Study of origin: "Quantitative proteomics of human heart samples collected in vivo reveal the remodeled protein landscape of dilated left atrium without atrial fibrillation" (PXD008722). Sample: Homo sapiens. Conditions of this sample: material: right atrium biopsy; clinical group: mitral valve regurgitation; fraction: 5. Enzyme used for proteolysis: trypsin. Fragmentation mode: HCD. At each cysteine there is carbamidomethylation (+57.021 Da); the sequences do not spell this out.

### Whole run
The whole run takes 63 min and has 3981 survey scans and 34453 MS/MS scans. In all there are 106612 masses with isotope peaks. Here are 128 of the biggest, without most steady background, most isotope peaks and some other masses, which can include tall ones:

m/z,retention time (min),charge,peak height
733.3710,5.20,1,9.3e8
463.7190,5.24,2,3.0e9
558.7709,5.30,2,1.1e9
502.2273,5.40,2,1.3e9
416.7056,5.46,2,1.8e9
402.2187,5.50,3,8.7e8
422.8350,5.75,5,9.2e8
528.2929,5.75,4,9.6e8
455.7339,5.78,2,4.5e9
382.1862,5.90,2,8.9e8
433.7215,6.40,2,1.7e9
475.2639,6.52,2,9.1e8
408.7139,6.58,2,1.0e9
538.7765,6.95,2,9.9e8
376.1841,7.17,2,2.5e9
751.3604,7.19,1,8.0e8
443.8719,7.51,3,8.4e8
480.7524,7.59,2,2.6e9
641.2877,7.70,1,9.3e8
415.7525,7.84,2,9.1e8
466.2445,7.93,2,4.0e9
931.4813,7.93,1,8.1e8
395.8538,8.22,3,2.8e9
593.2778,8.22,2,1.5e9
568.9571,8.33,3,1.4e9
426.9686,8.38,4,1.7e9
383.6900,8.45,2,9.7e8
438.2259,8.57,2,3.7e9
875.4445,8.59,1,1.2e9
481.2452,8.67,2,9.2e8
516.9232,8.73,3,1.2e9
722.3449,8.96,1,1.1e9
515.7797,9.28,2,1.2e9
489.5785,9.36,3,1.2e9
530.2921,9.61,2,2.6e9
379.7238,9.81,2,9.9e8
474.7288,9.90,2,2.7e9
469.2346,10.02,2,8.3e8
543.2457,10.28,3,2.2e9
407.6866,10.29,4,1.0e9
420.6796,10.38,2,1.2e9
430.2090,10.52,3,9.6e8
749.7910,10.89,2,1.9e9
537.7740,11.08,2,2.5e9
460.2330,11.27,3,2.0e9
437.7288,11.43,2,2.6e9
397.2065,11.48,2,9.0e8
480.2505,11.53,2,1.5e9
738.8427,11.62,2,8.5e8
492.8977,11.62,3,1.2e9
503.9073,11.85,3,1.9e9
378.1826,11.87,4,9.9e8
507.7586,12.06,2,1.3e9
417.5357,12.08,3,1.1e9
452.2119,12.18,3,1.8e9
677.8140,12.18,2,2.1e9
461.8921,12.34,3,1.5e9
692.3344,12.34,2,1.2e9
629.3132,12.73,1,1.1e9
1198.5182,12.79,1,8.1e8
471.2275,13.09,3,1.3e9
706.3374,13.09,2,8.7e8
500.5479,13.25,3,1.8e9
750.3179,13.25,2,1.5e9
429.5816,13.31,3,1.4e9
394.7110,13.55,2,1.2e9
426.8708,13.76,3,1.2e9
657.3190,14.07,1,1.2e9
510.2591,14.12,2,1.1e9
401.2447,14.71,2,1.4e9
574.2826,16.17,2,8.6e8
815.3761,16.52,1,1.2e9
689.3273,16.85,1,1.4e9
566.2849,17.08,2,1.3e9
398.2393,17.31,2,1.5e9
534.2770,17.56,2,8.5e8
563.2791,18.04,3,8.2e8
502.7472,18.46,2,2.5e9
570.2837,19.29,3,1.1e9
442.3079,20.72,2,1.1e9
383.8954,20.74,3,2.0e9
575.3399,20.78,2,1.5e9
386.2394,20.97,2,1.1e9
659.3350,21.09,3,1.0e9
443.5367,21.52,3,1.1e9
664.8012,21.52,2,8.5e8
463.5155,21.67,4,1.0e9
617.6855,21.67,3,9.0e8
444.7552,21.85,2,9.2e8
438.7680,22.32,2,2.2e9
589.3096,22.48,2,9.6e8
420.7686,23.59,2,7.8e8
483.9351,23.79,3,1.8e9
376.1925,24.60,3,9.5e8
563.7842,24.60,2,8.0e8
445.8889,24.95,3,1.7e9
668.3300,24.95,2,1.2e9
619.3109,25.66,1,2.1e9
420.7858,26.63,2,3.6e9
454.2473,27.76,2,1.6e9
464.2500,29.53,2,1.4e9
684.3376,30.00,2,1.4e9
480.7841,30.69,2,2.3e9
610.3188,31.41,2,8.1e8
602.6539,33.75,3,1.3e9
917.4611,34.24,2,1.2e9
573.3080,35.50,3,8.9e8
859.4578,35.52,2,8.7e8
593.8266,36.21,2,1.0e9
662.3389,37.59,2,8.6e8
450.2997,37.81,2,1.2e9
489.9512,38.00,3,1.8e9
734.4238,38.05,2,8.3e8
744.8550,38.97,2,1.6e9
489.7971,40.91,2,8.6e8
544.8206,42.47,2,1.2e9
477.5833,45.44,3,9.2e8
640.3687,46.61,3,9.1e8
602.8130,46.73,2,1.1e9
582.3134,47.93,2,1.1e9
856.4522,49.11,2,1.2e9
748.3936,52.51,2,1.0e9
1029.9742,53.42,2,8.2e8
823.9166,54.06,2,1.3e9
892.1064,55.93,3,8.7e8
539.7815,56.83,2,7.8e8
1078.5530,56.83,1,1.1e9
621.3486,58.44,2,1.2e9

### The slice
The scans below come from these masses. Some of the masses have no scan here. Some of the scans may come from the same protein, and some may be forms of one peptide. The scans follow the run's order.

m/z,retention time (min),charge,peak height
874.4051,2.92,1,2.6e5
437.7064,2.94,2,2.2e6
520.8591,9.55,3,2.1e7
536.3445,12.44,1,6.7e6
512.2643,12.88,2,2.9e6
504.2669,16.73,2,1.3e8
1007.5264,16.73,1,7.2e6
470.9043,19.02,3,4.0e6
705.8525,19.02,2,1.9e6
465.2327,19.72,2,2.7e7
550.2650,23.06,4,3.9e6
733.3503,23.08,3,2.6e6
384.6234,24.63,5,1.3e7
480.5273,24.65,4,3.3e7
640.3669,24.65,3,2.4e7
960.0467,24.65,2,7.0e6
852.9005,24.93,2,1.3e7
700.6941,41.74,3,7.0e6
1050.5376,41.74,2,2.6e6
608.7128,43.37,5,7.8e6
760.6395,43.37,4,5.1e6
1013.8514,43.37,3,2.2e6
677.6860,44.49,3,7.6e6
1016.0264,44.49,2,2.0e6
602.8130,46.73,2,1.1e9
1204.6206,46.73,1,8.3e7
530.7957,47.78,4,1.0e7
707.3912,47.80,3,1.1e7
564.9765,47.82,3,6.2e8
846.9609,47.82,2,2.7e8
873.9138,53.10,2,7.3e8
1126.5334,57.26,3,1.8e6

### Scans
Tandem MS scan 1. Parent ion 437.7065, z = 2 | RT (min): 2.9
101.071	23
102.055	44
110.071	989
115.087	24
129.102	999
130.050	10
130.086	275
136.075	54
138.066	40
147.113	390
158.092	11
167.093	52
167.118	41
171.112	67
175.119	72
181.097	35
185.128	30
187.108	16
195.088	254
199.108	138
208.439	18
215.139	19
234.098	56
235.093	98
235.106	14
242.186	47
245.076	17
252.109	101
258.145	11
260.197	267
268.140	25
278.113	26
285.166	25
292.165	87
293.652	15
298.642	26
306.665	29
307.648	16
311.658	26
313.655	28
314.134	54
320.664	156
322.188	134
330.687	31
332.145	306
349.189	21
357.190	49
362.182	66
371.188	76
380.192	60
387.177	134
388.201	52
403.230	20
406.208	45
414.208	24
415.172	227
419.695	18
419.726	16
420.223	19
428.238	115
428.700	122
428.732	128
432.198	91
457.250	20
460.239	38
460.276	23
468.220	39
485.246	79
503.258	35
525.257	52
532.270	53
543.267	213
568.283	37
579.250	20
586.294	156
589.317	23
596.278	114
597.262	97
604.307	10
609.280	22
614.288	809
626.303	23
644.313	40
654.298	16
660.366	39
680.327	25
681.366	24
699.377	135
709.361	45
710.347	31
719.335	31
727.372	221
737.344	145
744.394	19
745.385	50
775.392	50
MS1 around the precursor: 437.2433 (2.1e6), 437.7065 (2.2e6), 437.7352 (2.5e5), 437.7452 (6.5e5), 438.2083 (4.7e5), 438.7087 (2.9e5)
Top candidate: HGGYKPTD
Probability: 0.99
Protein: Creatine kinase M-type (CKM, P06732)
Identified fragments: H immonium at 110.071, y3 at 332.145, b2 at 195.088, b4 at 415.172, b5 at 543.267, b6++ at 320.664, y7 at 737.344, a4 at 387.177, precursor-H2O++ at 428.700, b3 at 252.109, y2 at 235.093, b7++ at 371.188, b7-H2O++ at 362.182, b3-H2O at 234.098, y3-H2O at 314.134, Y immonium at 136.075, a2 at 167.093, b5-H2O at 525.257, internal GGYK at 406.208, y4 at 460.239, y7-H2O at 719.335, b6-H2O++ at 311.658, internal GGY at 278.113, y6 at 680.327, internal GYK at 349.189

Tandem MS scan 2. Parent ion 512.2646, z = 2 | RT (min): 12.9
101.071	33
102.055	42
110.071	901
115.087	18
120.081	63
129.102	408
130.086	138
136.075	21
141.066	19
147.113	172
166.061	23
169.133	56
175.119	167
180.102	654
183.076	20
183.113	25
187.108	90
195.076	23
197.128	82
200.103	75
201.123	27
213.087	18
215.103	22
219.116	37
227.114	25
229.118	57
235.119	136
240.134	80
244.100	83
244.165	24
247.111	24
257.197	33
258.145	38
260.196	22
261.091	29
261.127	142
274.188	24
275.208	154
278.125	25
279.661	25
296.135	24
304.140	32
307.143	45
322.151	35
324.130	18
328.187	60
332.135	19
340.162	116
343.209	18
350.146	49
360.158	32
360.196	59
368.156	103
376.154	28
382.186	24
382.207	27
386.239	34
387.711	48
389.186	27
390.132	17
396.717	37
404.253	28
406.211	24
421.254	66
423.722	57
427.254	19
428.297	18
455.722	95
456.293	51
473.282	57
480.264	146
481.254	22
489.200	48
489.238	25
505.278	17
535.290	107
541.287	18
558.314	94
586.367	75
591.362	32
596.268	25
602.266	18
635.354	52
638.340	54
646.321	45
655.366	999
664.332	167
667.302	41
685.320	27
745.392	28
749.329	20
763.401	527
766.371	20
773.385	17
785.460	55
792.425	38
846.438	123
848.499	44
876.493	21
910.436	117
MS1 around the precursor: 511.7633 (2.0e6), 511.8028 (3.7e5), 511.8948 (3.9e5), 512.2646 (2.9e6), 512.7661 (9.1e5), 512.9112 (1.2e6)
Top candidate: LM[+15.9949]VEMEKK
Probability: 0.99
Protein: Creatine kinase M-type (CKM, P06732)
Identified fragments: y6 at 763.401, y1-H2O at 129.102, y1 at 147.113, y5 at 664.332, y2 at 275.208, precursor-CH4SO++ at 480.264, b2 at 261.127, y1-NH3 at 130.086, y7-CH4SO at 846.438, y7 at 910.436, y4 at 535.290, y7++ at 455.722, b2-CH4SO at 197.128, b3 at 360.196, y7-CH4SO++ at 423.722, internal VEME at 489.200, y5-H2O at 646.321, E immonium at 102.055, y3-H2O at 386.239, y2-H2O at 257.197, internal VEM at 360.158, internal M[+15.9949]VE at 376.154, y6-H2O at 745.392, y3 at 404.253, b6-CH4SO at 685.320, internal MEK at 389.186, y6++ at 382.207, b4 at 489.238, b5-H2O at 602.266, internal EME at 390.132

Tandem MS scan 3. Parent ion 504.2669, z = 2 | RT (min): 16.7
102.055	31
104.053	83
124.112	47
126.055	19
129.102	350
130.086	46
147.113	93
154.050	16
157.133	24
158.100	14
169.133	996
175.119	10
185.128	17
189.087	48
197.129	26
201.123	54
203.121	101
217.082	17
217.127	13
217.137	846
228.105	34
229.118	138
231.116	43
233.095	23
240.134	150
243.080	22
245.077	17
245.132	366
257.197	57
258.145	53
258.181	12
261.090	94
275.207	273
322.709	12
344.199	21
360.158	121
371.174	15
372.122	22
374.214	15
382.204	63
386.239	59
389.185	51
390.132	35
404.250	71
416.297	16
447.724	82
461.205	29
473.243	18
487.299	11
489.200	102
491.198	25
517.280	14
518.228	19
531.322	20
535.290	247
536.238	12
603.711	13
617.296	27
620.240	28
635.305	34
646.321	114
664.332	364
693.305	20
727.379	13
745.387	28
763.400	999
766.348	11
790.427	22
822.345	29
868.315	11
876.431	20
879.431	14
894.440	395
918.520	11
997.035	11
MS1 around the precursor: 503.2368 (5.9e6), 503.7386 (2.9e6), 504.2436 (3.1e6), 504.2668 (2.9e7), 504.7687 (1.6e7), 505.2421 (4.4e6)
Relative to scan 2, the neutral mass is about 16.00 Da lighter. Shared peaks include scan 2's y1, y2, y3, y4, y5, y6 and y6++. Shifted by that mass, divided by the ion's charge: that scan's b2 to 245.132, b3 to 344.199, b4 to 473.243, y7 to 894.440, y7++ to 447.724.
Top candidate: LMVEMEKK
Probability: 0.99
Protein: Creatine kinase M-type (CKM, P06732)
Identified fragments: y6 at 763.400, a2 at 217.137, y7 at 894.440, b2 at 245.132, y5 at 664.332, y1-H2O at 129.102, y2 at 275.207, y4 at 535.290, internal EK-H2O at 240.134, internal VE at 229.118, internal MVE at 360.158, y5-H2O at 646.321, internal VEME at 489.200, internal MV-CO at 203.121, internal EM at 261.090, y1 at 147.113, M immonium at 104.053, y7++ at 447.724, y3 at 404.250, y6++ at 382.204, y3-H2O at 386.239, y2-H2O at 257.197, internal VE-CO at 201.123, internal EK at 258.145, internal MEK at 389.185, y1-NH3 at 130.086, internal MV at 231.116, internal EME at 390.132, E immonium at 102.055, y6-H2O at 745.387, internal MVEM at 491.198, internal EM-CO at 233.095, internal EM-H2O at 243.080, internal EME-H2O at 372.122, b3 at 344.199, y7-H2O at 876.431, internal EMEK at 518.228, b4 at 473.243, internal MEK-H2O at 371.174, y4-H2O at 517.280, y2-NH3 at 258.181

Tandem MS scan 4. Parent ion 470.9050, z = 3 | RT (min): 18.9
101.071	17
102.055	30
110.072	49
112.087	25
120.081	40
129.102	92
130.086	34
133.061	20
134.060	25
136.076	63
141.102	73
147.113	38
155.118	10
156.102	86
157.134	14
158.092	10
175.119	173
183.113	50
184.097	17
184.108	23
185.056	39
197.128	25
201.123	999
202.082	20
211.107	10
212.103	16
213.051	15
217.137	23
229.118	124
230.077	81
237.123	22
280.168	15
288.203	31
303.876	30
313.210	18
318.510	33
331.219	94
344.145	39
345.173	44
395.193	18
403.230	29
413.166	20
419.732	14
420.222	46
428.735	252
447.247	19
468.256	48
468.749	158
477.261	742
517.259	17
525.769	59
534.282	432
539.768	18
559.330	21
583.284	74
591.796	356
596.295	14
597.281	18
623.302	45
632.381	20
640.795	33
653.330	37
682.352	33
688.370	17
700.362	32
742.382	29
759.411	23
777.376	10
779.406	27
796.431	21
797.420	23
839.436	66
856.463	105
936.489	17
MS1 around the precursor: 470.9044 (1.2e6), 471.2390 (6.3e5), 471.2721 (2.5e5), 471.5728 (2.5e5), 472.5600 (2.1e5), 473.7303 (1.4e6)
Top candidate: DIDNPPAEVERR
Probability: 0.99
Protein: Perilipin-1 (PLIN1, O60240)
Identified fragments: a2 at 201.123, y8++ at 477.261, y9++ at 534.282, y10++ at 591.796, y7++ at 428.735, y1 at 175.119, y8-NH3++ at 468.749, b2 at 229.118, y7 at 856.463, y2 at 331.219, internal DN at 230.077, y10-NH3++ at 583.284, y7-NH3 at 839.436, y9-NH3++ at 525.769, y8-H2O++ at 468.256, y7-NH3++ at 420.222, internal PPAEVE at 623.302, b3 at 344.145, internal PAEVER at 682.352, E immonium at 102.055, y6-NH3 at 742.382, R-NH3 immonium at 112.087, y6 at 759.411, internal NP-CO at 184.108, y4 at 559.330, internal DN-CO at 202.082, internal PPAE at 395.193, y2-H2O at 313.210, y8-NH3 at 936.489, y5 at 688.370, internal NP at 212.103, y4++ at 280.168, y7-H2O++ at 419.732, y1-NH3 at 158.092, b2-H2O at 211.107

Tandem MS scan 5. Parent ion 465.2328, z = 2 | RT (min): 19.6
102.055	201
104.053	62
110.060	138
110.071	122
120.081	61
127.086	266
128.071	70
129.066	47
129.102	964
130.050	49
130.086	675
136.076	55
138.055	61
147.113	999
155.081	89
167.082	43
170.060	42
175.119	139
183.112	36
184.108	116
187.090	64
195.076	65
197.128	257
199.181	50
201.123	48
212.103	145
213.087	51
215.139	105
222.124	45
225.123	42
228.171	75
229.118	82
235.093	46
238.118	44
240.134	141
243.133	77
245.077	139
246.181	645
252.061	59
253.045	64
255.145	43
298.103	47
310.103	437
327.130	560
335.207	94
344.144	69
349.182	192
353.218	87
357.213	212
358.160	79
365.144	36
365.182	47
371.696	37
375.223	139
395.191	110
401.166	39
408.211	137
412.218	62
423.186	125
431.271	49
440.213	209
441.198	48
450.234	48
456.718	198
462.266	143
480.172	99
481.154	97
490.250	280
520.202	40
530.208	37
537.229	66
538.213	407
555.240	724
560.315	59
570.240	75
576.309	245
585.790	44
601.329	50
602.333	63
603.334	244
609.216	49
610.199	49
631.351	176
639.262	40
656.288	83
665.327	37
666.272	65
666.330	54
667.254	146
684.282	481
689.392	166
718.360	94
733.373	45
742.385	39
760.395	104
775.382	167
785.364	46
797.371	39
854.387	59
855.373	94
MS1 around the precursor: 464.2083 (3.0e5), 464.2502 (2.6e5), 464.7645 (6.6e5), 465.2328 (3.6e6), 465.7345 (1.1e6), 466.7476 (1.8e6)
Top candidate: NPDIDEVK
Probability: 0.75
Identified fragments: y1 at 147.113, y1-H2O at 129.102, b5 at 555.240, y1-NH3 at 130.086, y2 at 246.181, b3 at 327.130, b6 at 684.282, b3-NH3 at 310.103, b5-NH3 at 538.213, y4 at 490.250, y5 at 603.334, y3-H2O at 357.213, b4 at 440.213, E immonium at 102.055, precursor-NH3++ at 456.718, b6-NH3 at 667.254, b2 at 212.103, y3 at 375.223, internal DE at 245.077, y7++ at 408.211, b4-NH3 at 423.186, a2 at 184.108, y6 at 718.360, a6 at 656.288, internal DI at 229.118, internal IDE at 358.160, internal PDIDE at 570.240, y2-H2O at 228.171, internal DID at 344.144, b5-H2O at 537.229, b2-NH3 at 195.076, b6-H2O at 666.272, a4 at 412.218, internal PD at 213.087, internal DI-CO at 201.123, internal PDID at 441.198

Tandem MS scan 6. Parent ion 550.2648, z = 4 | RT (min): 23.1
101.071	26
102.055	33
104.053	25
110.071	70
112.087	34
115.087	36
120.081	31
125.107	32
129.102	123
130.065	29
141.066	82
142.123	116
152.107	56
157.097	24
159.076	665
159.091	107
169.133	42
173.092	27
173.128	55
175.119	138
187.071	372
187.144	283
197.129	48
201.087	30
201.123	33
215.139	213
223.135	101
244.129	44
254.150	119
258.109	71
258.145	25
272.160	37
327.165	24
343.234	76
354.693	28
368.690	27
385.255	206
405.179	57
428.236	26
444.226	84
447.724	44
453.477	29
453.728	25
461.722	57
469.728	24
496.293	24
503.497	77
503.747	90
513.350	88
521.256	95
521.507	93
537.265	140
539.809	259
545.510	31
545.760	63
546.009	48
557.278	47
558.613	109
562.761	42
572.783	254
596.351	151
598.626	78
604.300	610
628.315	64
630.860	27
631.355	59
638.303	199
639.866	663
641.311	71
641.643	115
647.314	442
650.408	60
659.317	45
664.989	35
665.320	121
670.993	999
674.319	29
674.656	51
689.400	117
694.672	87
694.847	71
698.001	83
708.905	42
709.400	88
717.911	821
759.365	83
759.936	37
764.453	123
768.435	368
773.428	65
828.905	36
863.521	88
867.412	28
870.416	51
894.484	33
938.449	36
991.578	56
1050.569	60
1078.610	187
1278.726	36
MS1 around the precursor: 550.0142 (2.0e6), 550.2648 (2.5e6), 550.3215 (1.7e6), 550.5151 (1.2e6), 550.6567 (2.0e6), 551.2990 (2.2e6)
Top candidate: DAAEHRELMAWNQAENRR at M+1
Probability: 0.99
Protein: Small ribosomal subunit protein mS26 (MRPS26, Q9BYN8)
Identified fragments: y16+++ at 670.993, a2 at 159.076, y14+++ at 604.300, y15+++ at 647.314, b2 at 187.071, y9++ at 572.783, y10++ at 638.303, y8++ at 537.265, y1 at 175.119, y13+++ at 558.613, W immonium at 159.091, y3++ at 223.135, y17++++ at 521.256, y17++++ isotope at 521.507, y16++++ isotope at 503.747, y17+++ at 694.672, y7++ at 444.226, y12++ at 759.365, y16++++ at 503.497, y11++ at 694.847, b3 at 258.109, H immonium at 110.071, y5-NH3 at 628.315, precursor-NH3++++ at 545.760, b8++ at 461.722, b7++ at 405.179, y7-NH3 at 870.416, precursor-NH3++++ isotope at 546.009, y4-NH3 at 557.278, b10++ at 562.761, y13-NH3++ at 828.905, R-NH3 immonium at 112.087, E immonium at 102.055, precursor-H2O++++ at 545.510, internal AE at 201.087, internal AE-CO at 173.092, Q immonium at 101.071, y3-NH3 at 428.236, M immonium at 104.053

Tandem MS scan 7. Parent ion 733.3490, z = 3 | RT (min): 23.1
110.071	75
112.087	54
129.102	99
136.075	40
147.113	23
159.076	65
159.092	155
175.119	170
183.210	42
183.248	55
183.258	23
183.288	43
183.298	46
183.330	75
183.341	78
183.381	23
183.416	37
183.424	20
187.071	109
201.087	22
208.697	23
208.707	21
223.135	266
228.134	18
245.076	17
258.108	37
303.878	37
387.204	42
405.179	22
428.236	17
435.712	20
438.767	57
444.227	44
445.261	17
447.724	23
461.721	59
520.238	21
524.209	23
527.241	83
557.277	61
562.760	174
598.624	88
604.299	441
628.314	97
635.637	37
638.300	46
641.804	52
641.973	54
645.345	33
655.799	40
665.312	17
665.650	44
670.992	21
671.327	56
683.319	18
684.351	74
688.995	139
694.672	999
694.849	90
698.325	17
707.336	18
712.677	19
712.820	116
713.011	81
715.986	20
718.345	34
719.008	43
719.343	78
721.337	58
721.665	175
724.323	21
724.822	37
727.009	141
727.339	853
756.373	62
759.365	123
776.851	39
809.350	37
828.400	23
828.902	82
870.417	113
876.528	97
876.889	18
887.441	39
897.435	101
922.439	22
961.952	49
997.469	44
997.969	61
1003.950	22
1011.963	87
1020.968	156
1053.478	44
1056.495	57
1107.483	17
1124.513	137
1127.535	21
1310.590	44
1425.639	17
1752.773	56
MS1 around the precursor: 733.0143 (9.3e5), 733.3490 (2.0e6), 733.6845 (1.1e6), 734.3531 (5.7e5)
Top candidate: DAAEHRELMAWNQAENRR at M+1
Probability: 0.99
Protein: Small ribosomal subunit protein mS26 (MRPS26, Q9BYN8)
Identified fragments: y17+++ at 694.672, precursor-NH3+++ at 727.339, y3++ at 223.135, b10++ at 562.760, y1 at 175.119, W immonium at 159.092, precursor-H2O+++ at 727.009, b10 at 1124.513, y12++ at 759.365, b12++ at 712.820, y7-NH3 at 870.417, b2 at 187.071, y14-NH3++ at 897.435, y5-NH3 at 628.314, y11++ at 694.849, b17++ at 1011.963, b9++ at 527.241, y13-NH3++ at 828.902, H immonium at 110.071, a2 at 159.076, y6-NH3 at 756.373, y4-NH3 at 557.277, y16-NH3++ isotope at 997.969, b8++ at 461.721, y8-NH3 at 1056.495, b15 at 1752.773, y16+++ isotope at 671.327, R-NH3 immonium at 112.087, y15-NH3++ at 961.952, y10++ at 638.300, y16-NH3++ at 997.469, b9 at 1053.478, y7++ at 444.227, b11 at 1310.590, y6++ at 387.204, b11++ at 655.799, b13++ at 776.851, y7 at 887.441, b7 at 809.350, b3 at 258.108, y5 at 645.345, b5 at 524.209, internal AE at 201.087, b8 at 922.439, b7++ at 405.179, y16+++ at 670.992, y9-NH3 at 1127.535, y7-NH3++ at 435.712, b15++ at 876.889, y3 at 445.261, b10-NH3 at 1107.483, y3-NH3 at 428.236

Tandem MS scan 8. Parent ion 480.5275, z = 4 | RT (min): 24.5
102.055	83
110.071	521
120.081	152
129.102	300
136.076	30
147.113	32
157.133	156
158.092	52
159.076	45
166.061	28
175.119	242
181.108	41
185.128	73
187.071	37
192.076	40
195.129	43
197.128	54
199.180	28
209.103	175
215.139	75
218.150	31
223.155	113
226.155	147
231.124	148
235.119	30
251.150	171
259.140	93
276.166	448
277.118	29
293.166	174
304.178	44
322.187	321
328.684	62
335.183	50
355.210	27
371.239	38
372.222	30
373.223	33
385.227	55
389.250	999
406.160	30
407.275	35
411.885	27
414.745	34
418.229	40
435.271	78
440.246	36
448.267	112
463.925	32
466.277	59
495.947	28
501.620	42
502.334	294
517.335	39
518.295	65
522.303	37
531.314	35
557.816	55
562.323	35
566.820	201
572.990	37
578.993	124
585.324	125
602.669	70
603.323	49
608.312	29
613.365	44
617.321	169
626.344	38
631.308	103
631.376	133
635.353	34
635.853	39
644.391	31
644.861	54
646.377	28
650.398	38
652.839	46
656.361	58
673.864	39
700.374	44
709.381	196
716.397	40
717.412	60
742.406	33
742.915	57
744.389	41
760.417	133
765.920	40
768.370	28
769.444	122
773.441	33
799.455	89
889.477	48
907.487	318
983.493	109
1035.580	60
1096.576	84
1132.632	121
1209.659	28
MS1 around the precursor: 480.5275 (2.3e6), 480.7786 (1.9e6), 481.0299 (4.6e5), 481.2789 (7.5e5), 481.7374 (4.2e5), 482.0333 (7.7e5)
Top candidate: LAHLSKHPKFEEILTR
Probability: 0.99
Protein: Creatine kinase M-type (CKM, P06732)
Identified fragments: y3 at 389.250, H immonium at 110.071, y2 at 276.166, b3 at 322.187, y7 at 907.487, y4 at 502.334, y1 at 175.119, y9++ at 566.820, b12++ at 709.381, internal AH at 209.103, internal HL at 251.150, a2 at 157.133, F immonium at 120.081, internal PK at 226.155, y5 at 631.376, y6 at 760.417, y14+++ at 578.993, b7-H2O at 769.444, y9 at 1132.632, internal HL-CO at 223.155, internal PKFEE at 631.308, y2-NH3 at 259.140, y13++ at 799.455, E immonium at 102.055, b4 at 435.271, internal LT at 215.139, b2 at 185.128, y15+++ at 602.669, y8++ at 518.295, y8 at 1035.580, internal HLSK at 466.277, y12++ at 742.915, y9-H2O++ at 557.816, b7-H2O++ at 385.227, b11++ at 644.861, internal LT-H2O at 197.128, y1-NH3 at 158.092, y7-H2O at 889.477, y5-H2O at 613.365, b12-H2O++ at 700.374, b3-H2O at 304.178, y3++ at 195.129, internal PKFEEI at 744.389, internal AH-CO at 181.108, b13++ at 765.920, b11-H2O++ at 635.853, b6 at 650.398, y3-H2O at 371.239, y10-H2O++ at 626.344, b5 at 522.303, a4 at 407.275, y10++ at 635.353, internal PKF at 373.223, y6-H2O at 742.406, y3-NH3 at 372.222, internal FEE at 406.160, internal HP at 235.119, internal FE at 277.118

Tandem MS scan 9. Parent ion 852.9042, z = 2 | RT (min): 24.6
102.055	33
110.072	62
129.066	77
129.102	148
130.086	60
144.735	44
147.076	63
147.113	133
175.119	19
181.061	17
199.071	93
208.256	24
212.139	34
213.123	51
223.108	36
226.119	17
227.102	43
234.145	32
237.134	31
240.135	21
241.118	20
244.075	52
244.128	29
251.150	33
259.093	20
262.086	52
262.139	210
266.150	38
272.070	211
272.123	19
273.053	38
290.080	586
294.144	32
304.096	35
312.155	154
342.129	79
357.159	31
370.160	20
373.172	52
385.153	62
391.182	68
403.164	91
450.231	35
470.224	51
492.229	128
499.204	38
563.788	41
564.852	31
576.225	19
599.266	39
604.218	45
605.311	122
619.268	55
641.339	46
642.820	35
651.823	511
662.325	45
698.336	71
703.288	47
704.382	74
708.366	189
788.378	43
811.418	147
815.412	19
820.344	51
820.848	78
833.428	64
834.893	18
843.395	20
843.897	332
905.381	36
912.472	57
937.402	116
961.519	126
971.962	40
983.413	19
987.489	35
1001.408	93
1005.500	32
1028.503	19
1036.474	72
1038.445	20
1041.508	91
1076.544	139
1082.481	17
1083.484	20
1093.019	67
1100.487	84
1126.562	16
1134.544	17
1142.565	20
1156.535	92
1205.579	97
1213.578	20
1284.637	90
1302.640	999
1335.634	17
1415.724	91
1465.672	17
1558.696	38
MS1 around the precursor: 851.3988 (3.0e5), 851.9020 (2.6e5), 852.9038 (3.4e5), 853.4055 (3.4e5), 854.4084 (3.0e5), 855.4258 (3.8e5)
Top candidate: ECLPEDKEVLTEDK
Probability: 0.99
Protein: Ubiquitin-like modifier-activating enzyme 1 (UBA1, P22314)
Identified fragments: y11 at 1302.640, b2 at 290.080, y11++ at 651.823, precursor-H2O++ at 843.897, b2-H2O at 272.070, y2 at 262.139, y12++ at 708.366, y1-H2O at 129.102, y9 at 1076.544, y1 at 147.113, y4 at 492.229, y8 at 961.519, y5 at 605.311, y10 at 1205.579, b3 at 403.164, y12 at 1415.724, y11-H2O at 1284.637, b9 at 1100.487, internal PED at 342.129, y6 at 704.382, internal PEDKEV at 698.336, y3 at 391.182, y7 at 833.428, b3-H2O at 385.153, y1-NH3 at 130.086, y3-H2O at 373.172, a2 at 262.086, internal PEDK at 470.224, internal PE at 227.102, y13++ at 788.378, internal PEDKE at 599.266, b13 at 1558.696, y11-H2O++ at 642.820, a1 at 102.055, y2-H2O at 244.128, b9-H2O isotope at 1083.484, b10 at 1213.578, y7-H2O at 815.412, b8-H2O at 983.413, b9-H2O at 1082.481

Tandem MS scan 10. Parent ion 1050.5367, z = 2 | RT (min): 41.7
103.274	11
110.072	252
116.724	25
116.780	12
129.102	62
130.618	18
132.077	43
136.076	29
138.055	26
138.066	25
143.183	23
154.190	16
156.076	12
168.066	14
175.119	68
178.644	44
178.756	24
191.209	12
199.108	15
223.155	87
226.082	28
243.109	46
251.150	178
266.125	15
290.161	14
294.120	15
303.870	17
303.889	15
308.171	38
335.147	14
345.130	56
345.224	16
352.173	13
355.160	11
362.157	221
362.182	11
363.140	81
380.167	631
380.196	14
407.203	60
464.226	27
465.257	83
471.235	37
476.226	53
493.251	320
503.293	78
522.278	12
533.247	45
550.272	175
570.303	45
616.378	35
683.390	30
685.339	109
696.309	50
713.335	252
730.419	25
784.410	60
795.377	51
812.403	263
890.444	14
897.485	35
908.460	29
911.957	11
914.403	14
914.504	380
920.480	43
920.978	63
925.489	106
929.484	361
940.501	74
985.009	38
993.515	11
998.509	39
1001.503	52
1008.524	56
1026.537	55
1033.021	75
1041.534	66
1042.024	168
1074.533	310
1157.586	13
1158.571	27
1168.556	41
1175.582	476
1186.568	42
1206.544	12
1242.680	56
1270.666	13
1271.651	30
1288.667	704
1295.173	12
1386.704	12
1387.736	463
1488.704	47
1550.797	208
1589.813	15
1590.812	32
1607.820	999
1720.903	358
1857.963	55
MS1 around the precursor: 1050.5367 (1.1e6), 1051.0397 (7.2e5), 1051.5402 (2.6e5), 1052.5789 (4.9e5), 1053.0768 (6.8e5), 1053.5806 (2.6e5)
Top candidate: NQHLGYVLTCPSNLGTGLR
Probability: 0.99
Protein: Creatine kinase M-type (CKM, P06732)
Identified fragments: y15 at 1607.820, y12 at 1288.667, b3 at 380.167, y11 at 1175.582, y13 at 1387.736, y9 at 914.504, y17++ at 929.484, y16 at 1720.903, b4 at 493.251, y10 at 1074.533, b7 at 812.403, H immonium at 110.072, b6 at 713.335, b3-H2O at 362.157, y14 at 1550.797, internal HL at 251.150, b5 at 550.272, precursor-NH3++ at 1042.024, a6 at 685.339, b8 at 925.489, internal HL-CO at 223.155, a4 at 465.257, b3-NH3 at 363.140, y5 at 503.293, y1 at 175.119, precursor-H2O++ at 1041.534, y17-NH3++ at 920.978, a7 at 784.410, b9-H2O at 1008.524, b9 at 1026.537, y17 at 1857.963, b4-NH3 at 476.226, b7-NH3 at 795.377, b6-NH3 at 696.309, b2 at 243.109, b5-NH3 at 533.247, y17-H2O++ at 920.480, b10 at 1186.568, b10-H2O at 1168.556, internal HLG at 308.171, y18-NH3++ at 985.009, internal HLGY at 471.235, y9-NH3 at 897.485, y6 at 616.378, y12-NH3 at 1271.651, b8-NH3 at 908.460, Y immonium at 136.076, b2-NH3 at 226.082, a10 at 1158.571, y7 at 730.419, y3 at 345.224, y15-H2O at 1589.813, internal QH at 266.125, a3 at 352.173, y12-H2O at 1270.666, a5 at 522.278, y18++ at 993.515

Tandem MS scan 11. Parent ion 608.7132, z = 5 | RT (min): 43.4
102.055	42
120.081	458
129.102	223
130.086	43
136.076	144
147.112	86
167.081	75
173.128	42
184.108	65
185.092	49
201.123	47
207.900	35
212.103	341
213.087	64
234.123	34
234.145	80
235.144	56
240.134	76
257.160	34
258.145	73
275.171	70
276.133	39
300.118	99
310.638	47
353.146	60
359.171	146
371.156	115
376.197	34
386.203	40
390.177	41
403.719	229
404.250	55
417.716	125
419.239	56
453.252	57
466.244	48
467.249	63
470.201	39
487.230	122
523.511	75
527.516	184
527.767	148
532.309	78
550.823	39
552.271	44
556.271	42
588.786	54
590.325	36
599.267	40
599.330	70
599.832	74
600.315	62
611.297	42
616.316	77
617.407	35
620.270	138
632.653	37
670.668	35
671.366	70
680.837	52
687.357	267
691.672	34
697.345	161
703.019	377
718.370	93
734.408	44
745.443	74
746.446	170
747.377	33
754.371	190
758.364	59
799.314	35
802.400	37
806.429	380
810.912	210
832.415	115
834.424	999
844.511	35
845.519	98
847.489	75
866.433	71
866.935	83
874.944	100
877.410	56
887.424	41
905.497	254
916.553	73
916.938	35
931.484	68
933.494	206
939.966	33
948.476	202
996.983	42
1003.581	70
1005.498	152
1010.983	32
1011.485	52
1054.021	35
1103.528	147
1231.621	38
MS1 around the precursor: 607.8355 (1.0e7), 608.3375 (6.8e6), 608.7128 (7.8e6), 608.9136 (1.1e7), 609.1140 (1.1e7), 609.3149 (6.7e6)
Top candidate: YVRPGGGFVPNFQLFEKGDVNGEKEQK
Probability: 0.99
Protein: Glutathione peroxidase 3 (GPX3, P22352)
Identified fragments: b8 at 834.424, F immonium at 120.081, a8 at 806.429, y18+++ at 703.019, internal PN at 212.103, b7 at 687.357, a9 at 905.497, y1-H2O at 129.102, y14++ at 810.912, b9 at 933.494, y16++ at 948.476, y13++ at 754.371, y17++ at 1005.498, y10 at 1103.528, internal PNF at 359.171, Y immonium at 136.076, b8++ at 417.716, internal PNFQ at 487.230, y7 at 832.415, y15++ at 874.944, y6 at 718.370, y1 at 147.112, y15-NH3++ isotope at 866.935, y4 at 532.309, y11++ at 616.316, y2-NH3 at 258.145, y15-NH3++ at 866.433, y2 at 275.171, y8 at 931.484, internal PN-CO at 184.108, b9++ at 467.249, internal PNFQL at 600.315, b3 at 419.239, a2 at 235.144, y12++ at 680.837, y8++ at 466.244, y10++ at 552.271, y1-NH3 at 130.086, y17-NH3++ at 996.983, E immonium at 102.055, internal NFQ at 390.177, y3-H2O at 386.203, internal FQ at 276.133, y11 at 1231.621, y16+++ at 632.653, y14-NH3++ at 802.400, y18++ at 1054.021, y17+++ at 670.668, y2-H2O at 257.160, y16-NH3++ at 939.966, internal PNFQLF at 747.377

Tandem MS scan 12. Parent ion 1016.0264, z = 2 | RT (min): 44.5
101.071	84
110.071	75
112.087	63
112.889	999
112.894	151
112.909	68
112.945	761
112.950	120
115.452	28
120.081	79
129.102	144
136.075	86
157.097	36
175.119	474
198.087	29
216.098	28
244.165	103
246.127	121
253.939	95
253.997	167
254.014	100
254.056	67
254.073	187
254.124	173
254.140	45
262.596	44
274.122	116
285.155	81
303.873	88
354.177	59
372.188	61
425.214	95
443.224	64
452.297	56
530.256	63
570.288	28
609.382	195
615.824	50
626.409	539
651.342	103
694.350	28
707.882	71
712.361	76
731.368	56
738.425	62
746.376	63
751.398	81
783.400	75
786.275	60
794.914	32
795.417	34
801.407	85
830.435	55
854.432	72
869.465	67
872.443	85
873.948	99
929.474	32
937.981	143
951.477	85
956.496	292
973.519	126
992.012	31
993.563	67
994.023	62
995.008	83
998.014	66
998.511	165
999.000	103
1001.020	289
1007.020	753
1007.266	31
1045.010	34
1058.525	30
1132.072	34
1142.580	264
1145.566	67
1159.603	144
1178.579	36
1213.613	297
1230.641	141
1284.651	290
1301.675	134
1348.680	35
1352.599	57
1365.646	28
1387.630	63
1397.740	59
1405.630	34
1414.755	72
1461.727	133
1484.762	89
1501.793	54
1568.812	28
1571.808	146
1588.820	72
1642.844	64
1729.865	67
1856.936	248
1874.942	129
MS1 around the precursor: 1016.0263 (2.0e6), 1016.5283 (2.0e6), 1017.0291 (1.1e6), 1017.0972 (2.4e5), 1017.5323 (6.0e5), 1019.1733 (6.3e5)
Top candidate: GVQSASSLAAWSMEPVVRR
Probability: 0.99
Protein: Perilipin-1 (PLIN1, O60240)
Identified fragments: precursor-H2O++ at 1007.020, y5 at 626.409, y1 at 175.119, y10-NH3 at 1213.613, y8-NH3 at 956.496, y11-NH3 at 1284.651, y9-NH3 at 1142.580, b18 at 1856.936, y5-NH3 at 609.382, y14-NH3 at 1571.808, y9 at 1159.603, a2 at 129.102, y17++ at 937.981, y10 at 1230.641, y11 at 1301.675, y17 at 1874.942, y8 at 973.519, y11++ at 651.342, y16++ at 873.948, b5-H2O at 425.214, y13-NH3 at 1484.762, b9 at 801.407, b10 at 872.443, Q immonium at 101.071, b3 at 285.155, y13++ at 751.398, b8-H2O at 712.361, b9-H2O at 783.400, y14 at 1588.820, y12 at 1414.755, b10-H2O at 854.432, y12++ at 707.882, b12 at 1145.566, y7-NH3 at 869.465, y16-NH3 at 1729.865, y15-NH3 at 1642.844, b5 at 443.224, R-NH3 immonium at 112.087, b6 at 530.256, b14-H2O at 1387.630, y6-NH3 at 738.425, b4 at 372.188, y12-NH3 at 1397.740, b4-H2O at 354.177, internal PVVR at 452.297, y15++ at 830.435, y13 at 1501.793, y10++ at 615.824, b2 at 157.097, y14++ isotope at 795.417, b14 at 1405.630, y17-NH3++ at 929.474, y14++ at 794.914, b11 at 1058.525, internal QS-H2O at 198.087, internal QS at 216.098

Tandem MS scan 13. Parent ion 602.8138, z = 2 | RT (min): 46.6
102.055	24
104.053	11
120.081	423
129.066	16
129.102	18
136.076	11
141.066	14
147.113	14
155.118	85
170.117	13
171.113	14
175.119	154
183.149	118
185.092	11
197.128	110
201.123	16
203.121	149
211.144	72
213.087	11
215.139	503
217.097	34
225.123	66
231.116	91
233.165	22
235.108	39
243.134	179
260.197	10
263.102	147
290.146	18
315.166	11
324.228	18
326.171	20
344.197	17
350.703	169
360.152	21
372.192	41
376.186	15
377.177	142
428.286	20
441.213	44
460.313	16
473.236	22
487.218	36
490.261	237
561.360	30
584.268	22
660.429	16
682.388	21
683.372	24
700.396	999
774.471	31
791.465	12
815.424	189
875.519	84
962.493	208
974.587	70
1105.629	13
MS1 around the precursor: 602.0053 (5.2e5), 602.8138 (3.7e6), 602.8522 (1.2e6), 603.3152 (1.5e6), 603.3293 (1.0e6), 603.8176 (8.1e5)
Top candidate: ELFDPIISDR
Probability: 0.99
Protein: Creatine kinase M-type (CKM, P06732)
Identified fragments: y6 at 700.396, a2 at 215.139, F immonium at 120.081, y4 at 490.261, y8 at 962.493, y7 at 815.424, b2 at 243.134, y6++ at 350.703, y1 at 175.119, internal FD at 263.102, y3 at 377.177, internal PI-CO at 183.149, internal PI at 211.144, b2-H2O at 225.123, b3-H2O at 372.192, internal FD-CO at 235.108, b4-H2O at 487.218, y6-NH3 at 683.372, a1 at 102.055, y4-NH3 at 473.236, b5-H2O at 584.268, y3-NH3 at 360.152, y6-H2O at 682.388, internal DPI at 326.171, internal PII at 324.228, y2 at 290.146, internal IS at 201.123, internal LFD at 376.186, internal DP-CO at 185.092, internal DP at 213.087

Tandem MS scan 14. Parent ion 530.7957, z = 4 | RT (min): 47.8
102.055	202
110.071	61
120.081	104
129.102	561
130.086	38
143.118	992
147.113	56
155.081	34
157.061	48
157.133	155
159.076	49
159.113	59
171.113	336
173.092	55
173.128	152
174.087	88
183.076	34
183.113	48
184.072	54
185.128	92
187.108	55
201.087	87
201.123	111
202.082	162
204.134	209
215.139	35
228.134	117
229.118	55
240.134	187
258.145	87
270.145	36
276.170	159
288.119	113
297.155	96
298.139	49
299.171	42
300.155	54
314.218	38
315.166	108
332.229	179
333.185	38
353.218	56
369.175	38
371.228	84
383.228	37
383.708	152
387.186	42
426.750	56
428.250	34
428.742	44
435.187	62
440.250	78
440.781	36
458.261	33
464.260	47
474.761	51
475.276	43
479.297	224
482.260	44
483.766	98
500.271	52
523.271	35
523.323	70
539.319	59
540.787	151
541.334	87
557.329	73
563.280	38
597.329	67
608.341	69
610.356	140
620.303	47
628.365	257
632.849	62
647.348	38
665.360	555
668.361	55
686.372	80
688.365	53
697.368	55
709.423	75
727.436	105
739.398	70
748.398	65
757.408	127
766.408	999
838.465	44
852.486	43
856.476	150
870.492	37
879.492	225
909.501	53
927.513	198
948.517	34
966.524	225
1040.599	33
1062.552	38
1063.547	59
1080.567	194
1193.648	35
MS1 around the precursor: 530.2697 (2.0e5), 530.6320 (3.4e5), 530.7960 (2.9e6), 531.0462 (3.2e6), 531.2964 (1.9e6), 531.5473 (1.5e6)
Top candidate: AVEKLSVEALNSLTGEFKGK
Probability: 0.99
Protein: Creatine kinase M-type (CKM, P06732)
Identified fragments: y7 at 766.408, a2 at 143.118, y1-H2O at 129.102, y6 at 665.360, b2 at 171.113, b6 at 628.365, y9 at 966.524, y8 at 879.492, y4 at 479.297, y2 at 204.134, E immonium at 102.055, b9 at 927.513, y10 at 1080.567, internal EK-H2O at 240.134, y3 at 332.229, internal NS at 202.082, internal FK at 276.170, internal AL-CO at 157.133, internal LS-CO at 173.128, y7++ at 383.708, y10++ at 540.787, b8 at 856.476, b6-H2O at 610.356, internal LN at 228.134, internal TGE at 288.119, internal LS at 201.123, internal LNS at 315.166, b7 at 727.436, F immonium at 120.081, y9++ at 483.766, internal LNS-H2O at 297.155, internal AL at 185.128, internal NS-CO at 174.087, internal EA at 201.087, b5 at 541.334, internal EK at 258.145, internal EKL at 371.228, y8++ at 440.250, b7-H2O at 709.423, b5-H2O at 523.323, y5 at 608.341, y11++ at 597.329, y7-H2O at 748.398, internal TGEF at 435.187, y12++ at 632.849, y10-NH3 at 1063.547, internal EKL-H2O at 353.218, y1 at 147.113, y2-NH3 at 187.108, internal VE at 229.118, y13++ at 697.368, internal EA-CO at 173.092, internal NS-H2O at 184.072, b3 at 300.155, y13-H2O++ at 688.365, b9-H2O at 909.501, y9-H2O++ at 474.761, internal TG at 159.076, internal LS-H2O at 183.113, b9++ at 464.260, b8-H2O at 838.465, b8++ at 428.742, internal ALN at 299.171, internal SVEA at 387.186, y10-H2O at 1062.552, y6-H2O at 647.348, y6++ at 333.185, y3-H2O at 314.218, y1-NH3 at 130.086, y11 at 1193.648, internal LT at 215.139, internal EA-H2O at 183.076, b4 at 428.250, y9-H2O at 948.517, internal EKLS at 458.261, b10 at 1040.599

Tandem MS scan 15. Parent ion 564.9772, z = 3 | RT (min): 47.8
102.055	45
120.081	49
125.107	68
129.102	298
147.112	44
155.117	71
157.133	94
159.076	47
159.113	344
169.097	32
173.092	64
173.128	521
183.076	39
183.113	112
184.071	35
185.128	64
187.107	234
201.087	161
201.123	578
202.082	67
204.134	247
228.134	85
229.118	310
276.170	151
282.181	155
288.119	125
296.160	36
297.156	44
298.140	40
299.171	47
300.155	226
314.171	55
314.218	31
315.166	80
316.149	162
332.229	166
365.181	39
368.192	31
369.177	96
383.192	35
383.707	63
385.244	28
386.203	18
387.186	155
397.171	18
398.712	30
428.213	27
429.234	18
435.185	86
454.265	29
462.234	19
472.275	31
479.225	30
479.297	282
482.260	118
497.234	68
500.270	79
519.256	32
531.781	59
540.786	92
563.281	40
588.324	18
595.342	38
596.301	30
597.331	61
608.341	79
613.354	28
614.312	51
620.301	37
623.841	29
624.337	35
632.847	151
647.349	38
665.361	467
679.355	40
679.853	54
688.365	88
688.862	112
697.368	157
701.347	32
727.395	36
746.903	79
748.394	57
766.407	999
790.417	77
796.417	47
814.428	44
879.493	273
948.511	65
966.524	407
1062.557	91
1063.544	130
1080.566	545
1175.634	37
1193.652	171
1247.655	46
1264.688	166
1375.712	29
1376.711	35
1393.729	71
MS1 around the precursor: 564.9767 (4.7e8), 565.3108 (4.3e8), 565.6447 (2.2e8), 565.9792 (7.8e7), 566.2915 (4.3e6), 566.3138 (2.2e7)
Relative to scan 14, this peptide measures about 427.24 Da lighter. The peaks in common include scan 14's y8, y9, y10, y10++, y11, y11++, y12++ and y13++. Moved by the same mass: scan 14's b6 to 201.123 (b2 here), b8 to 429.234 (b4 here), b9 to 500.270 (b5 here), b10 to 613.354 (b6 here).
Top candidate: LSVEALNSLTGEFKGK
Probability: 0.99
Protein: Creatine kinase M-type (CKM, P06732)
Identified fragments: y7 at 766.407, b2 at 201.123, y10 at 1080.566, a2 at 173.128, y6 at 665.361, y9 at 966.524, internal VE at 229.118, y1-H2O at 129.102, y4 at 479.297, y8 at 879.493, y2 at 204.134, y2-NH3 at 187.107, internal VEA at 300.155, y11 at 1193.652, y3 at 332.229, y12 at 1264.688, internal SVE at 316.149, internal EA at 201.087, y13++ at 697.368, b3-H2O at 282.181, internal SVEA at 387.186, internal FK at 276.170, y12++ at 632.847, y10-NH3 at 1063.544, internal TGE at 288.119, b5-H2O at 482.260, y13-NH3++ at 688.862, b2-H2O at 183.113, internal AL-CO at 157.133, y10++ at 540.786, y10-H2O at 1062.557, y13-H2O++ at 688.365, internal TGEF at 435.185, internal LN at 228.134, internal LNS at 315.166, y14++ at 746.903, b5 at 500.270, y5 at 608.341, y15++ at 790.417, y13 at 1393.729, internal NS at 202.082, y9-H2O at 948.511, internal EA-CO at 173.092, internal AL at 185.128, y7++ at 383.707, y11++ at 597.331, y10-H2O++ at 531.781, y7-H2O at 748.394, internal EAL at 314.171, F immonium at 120.081, internal TG at 159.076, internal ALN at 299.171, b8-H2O at 796.417, y12-NH3 at 1247.655, E immonium at 102.055, b8 at 814.428, internal LNS-H2O at 297.156, y1 at 147.112, internal SVE-H2O at 298.140, internal EA-H2O at 183.076, b6-H2O at 595.342, y6-H2O at 647.349, y11-H2O at 1175.634, b7 at 727.395, y5-NH3++ at 296.160, internal NS-H2O at 184.071, y13-NH3 at 1376.711, y12-NH3++ at 624.337, a5 at 472.275, y3-H2O at 314.218, y12-H2O++ at 623.841, y13-H2O at 1375.712, b6 at 613.354, internal EALN at 428.213, internal GEFK at 462.234, internal ALNS at 386.203, b4 at 429.234, y11-H2O++ at 588.324

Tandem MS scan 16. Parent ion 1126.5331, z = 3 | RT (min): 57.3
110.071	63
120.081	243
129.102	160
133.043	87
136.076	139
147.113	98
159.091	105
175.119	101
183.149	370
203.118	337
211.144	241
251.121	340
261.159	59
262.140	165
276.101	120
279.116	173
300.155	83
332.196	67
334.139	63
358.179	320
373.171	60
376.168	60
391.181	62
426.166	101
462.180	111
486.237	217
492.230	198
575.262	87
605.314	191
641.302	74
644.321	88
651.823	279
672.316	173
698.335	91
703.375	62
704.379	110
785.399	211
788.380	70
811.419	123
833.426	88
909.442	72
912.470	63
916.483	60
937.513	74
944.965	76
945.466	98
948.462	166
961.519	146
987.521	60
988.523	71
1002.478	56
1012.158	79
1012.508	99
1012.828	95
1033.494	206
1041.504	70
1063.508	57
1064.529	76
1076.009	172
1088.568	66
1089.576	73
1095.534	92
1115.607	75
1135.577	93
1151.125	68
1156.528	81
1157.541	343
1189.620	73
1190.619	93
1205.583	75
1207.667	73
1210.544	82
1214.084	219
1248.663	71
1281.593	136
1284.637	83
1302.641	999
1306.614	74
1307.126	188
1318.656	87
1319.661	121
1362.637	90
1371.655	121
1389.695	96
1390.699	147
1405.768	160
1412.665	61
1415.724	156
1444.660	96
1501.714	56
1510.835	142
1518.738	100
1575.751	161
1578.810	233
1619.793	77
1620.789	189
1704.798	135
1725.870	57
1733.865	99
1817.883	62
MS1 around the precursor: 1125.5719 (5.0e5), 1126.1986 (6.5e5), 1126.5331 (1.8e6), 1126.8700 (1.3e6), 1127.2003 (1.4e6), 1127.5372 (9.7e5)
Top candidate: FMPIM[+15.9949]QWLYFDALECLPEDKEVLTEDK at M+1
Probability: 0.95
Protein: Ubiquitin-like modifier-activating enzyme 1 (UBA1, P22314)
Identified fragments: y11 at 1302.641, internal PI-CO at 183.149, y19++ at 1157.541, a2 at 251.121, internal PIM[+15.9949] at 358.179, y11++ at 651.823, F immonium at 120.081, internal PI at 211.144, y20++ at 1214.084, internal PIM[+15.9949]Q at 486.237, internal PIM[+15.9949]QWL at 785.399, y25+++ at 1033.494, y4 at 492.230, y5 at 605.314, y21++ at 1307.126, b2 at 279.116, internal PIM[+15.9949]QW at 672.316, y18++ at 1076.009, y2 at 262.140, y13 at 1575.751, y1-H2O at 129.102, y12 at 1415.724, y8 at 961.519, Y immonium at 136.076, y14 at 1704.798, internal M[+15.9949]Q at 276.101, internal M[+15.9949]QW at 462.180, y6 at 704.379, W immonium at 159.091, internal YFD at 426.166, y1 at 147.113, y16++ isotope at 945.466, y23++ at 1444.660, internal PEDKEV at 698.335, y22-NH3++ at 1362.637, y7 at 833.426, internal IM[+15.9949]QW at 575.262, C(cam) immonium at 133.043, internal DAL at 300.155, y11-H2O at 1284.637, y16++ at 944.965, y10 at 1205.583, y15++ at 909.442, y13++ at 788.380, internal FDA at 334.139, y15 at 1817.883, y3 at 391.181, y23-CH4SO++ at 1412.665, y3-H2O at 373.171, b3 at 376.168, b8 at 1063.508, y17++ at 1002.478

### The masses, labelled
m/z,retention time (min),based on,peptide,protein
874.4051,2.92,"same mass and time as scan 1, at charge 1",HGGYKPTD,CKM
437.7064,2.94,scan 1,HGGYKPTD,CKM
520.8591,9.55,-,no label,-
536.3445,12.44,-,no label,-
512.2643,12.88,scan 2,LM[+15.9949]VEMEKK,CKM
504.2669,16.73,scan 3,LMVEMEKK,CKM
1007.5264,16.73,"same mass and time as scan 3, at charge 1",LMVEMEKK,CKM
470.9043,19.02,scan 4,DIDNPPAEVERR,PLIN1
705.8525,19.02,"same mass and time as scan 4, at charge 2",DIDNPPAEVERR,PLIN1
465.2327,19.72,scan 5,NPDIDEVK (uncertain),-
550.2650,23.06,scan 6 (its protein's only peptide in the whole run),DAAEHRELMAWNQAENRR at M+1,MRPS26 (rests on one peptide)
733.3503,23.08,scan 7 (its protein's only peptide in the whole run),DAAEHRELMAWNQAENRR at M+1,MRPS26 (rests on one peptide)
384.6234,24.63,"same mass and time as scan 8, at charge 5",LAHLSKHPKFEEILTR,CKM
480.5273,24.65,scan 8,LAHLSKHPKFEEILTR,CKM
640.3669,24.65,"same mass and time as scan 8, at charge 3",LAHLSKHPKFEEILTR,CKM
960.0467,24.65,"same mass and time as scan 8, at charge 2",LAHLSKHPKFEEILTR,CKM
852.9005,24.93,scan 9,ECLPEDKEVLTEDK,UBA1
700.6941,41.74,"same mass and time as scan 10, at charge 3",NQHLGYVLTCPSNLGTGLR,CKM
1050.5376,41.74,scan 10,NQHLGYVLTCPSNLGTGLR,CKM
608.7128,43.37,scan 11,YVRPGGGFVPNFQLFEKGDVNGEKEQK,GPX3
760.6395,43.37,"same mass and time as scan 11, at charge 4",YVRPGGGFVPNFQLFEKGDVNGEKEQK,GPX3
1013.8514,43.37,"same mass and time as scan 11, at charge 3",YVRPGGGFVPNFQLFEKGDVNGEKEQK,GPX3
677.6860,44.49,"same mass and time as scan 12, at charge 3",GVQSASSLAAWSMEPVVRR,PLIN1
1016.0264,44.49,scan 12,GVQSASSLAAWSMEPVVRR,PLIN1
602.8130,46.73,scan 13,ELFDPIISDR,CKM
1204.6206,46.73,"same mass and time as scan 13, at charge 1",ELFDPIISDR,CKM
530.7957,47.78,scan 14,AVEKLSVEALNSLTGEFKGK,CKM
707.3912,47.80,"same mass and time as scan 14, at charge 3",AVEKLSVEALNSLTGEFKGK,CKM
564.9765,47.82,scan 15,LSVEALNSLTGEFKGK,CKM
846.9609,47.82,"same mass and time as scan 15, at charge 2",LSVEALNSLTGEFKGK,CKM
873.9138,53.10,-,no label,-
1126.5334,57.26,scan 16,FMPIM[+15.9949]QWLYFDALECLPEDKEVLTEDK at M+1,UBA1

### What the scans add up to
- Scans 1, 2, 3, 8, 10, 13, 14 and 15: 7 peptides of Creatine kinase M-type (CKM, P06732). These scans cover residues 87-104, 153-172, 274-292, 299-314 and 359-366 of its 381 residues.
- Scans 4 and 12: 2 peptides of Perilipin-1 (PLIN1, O60240). These scans cover residues 61-79 and 418-429 of its 522 residues.
- Scans 9 and 16: 2 peptides of Ubiquitin-like modifier-activating enzyme 1 (UBA1, P22314). These scans cover residues 417-443 of its 1058 residues.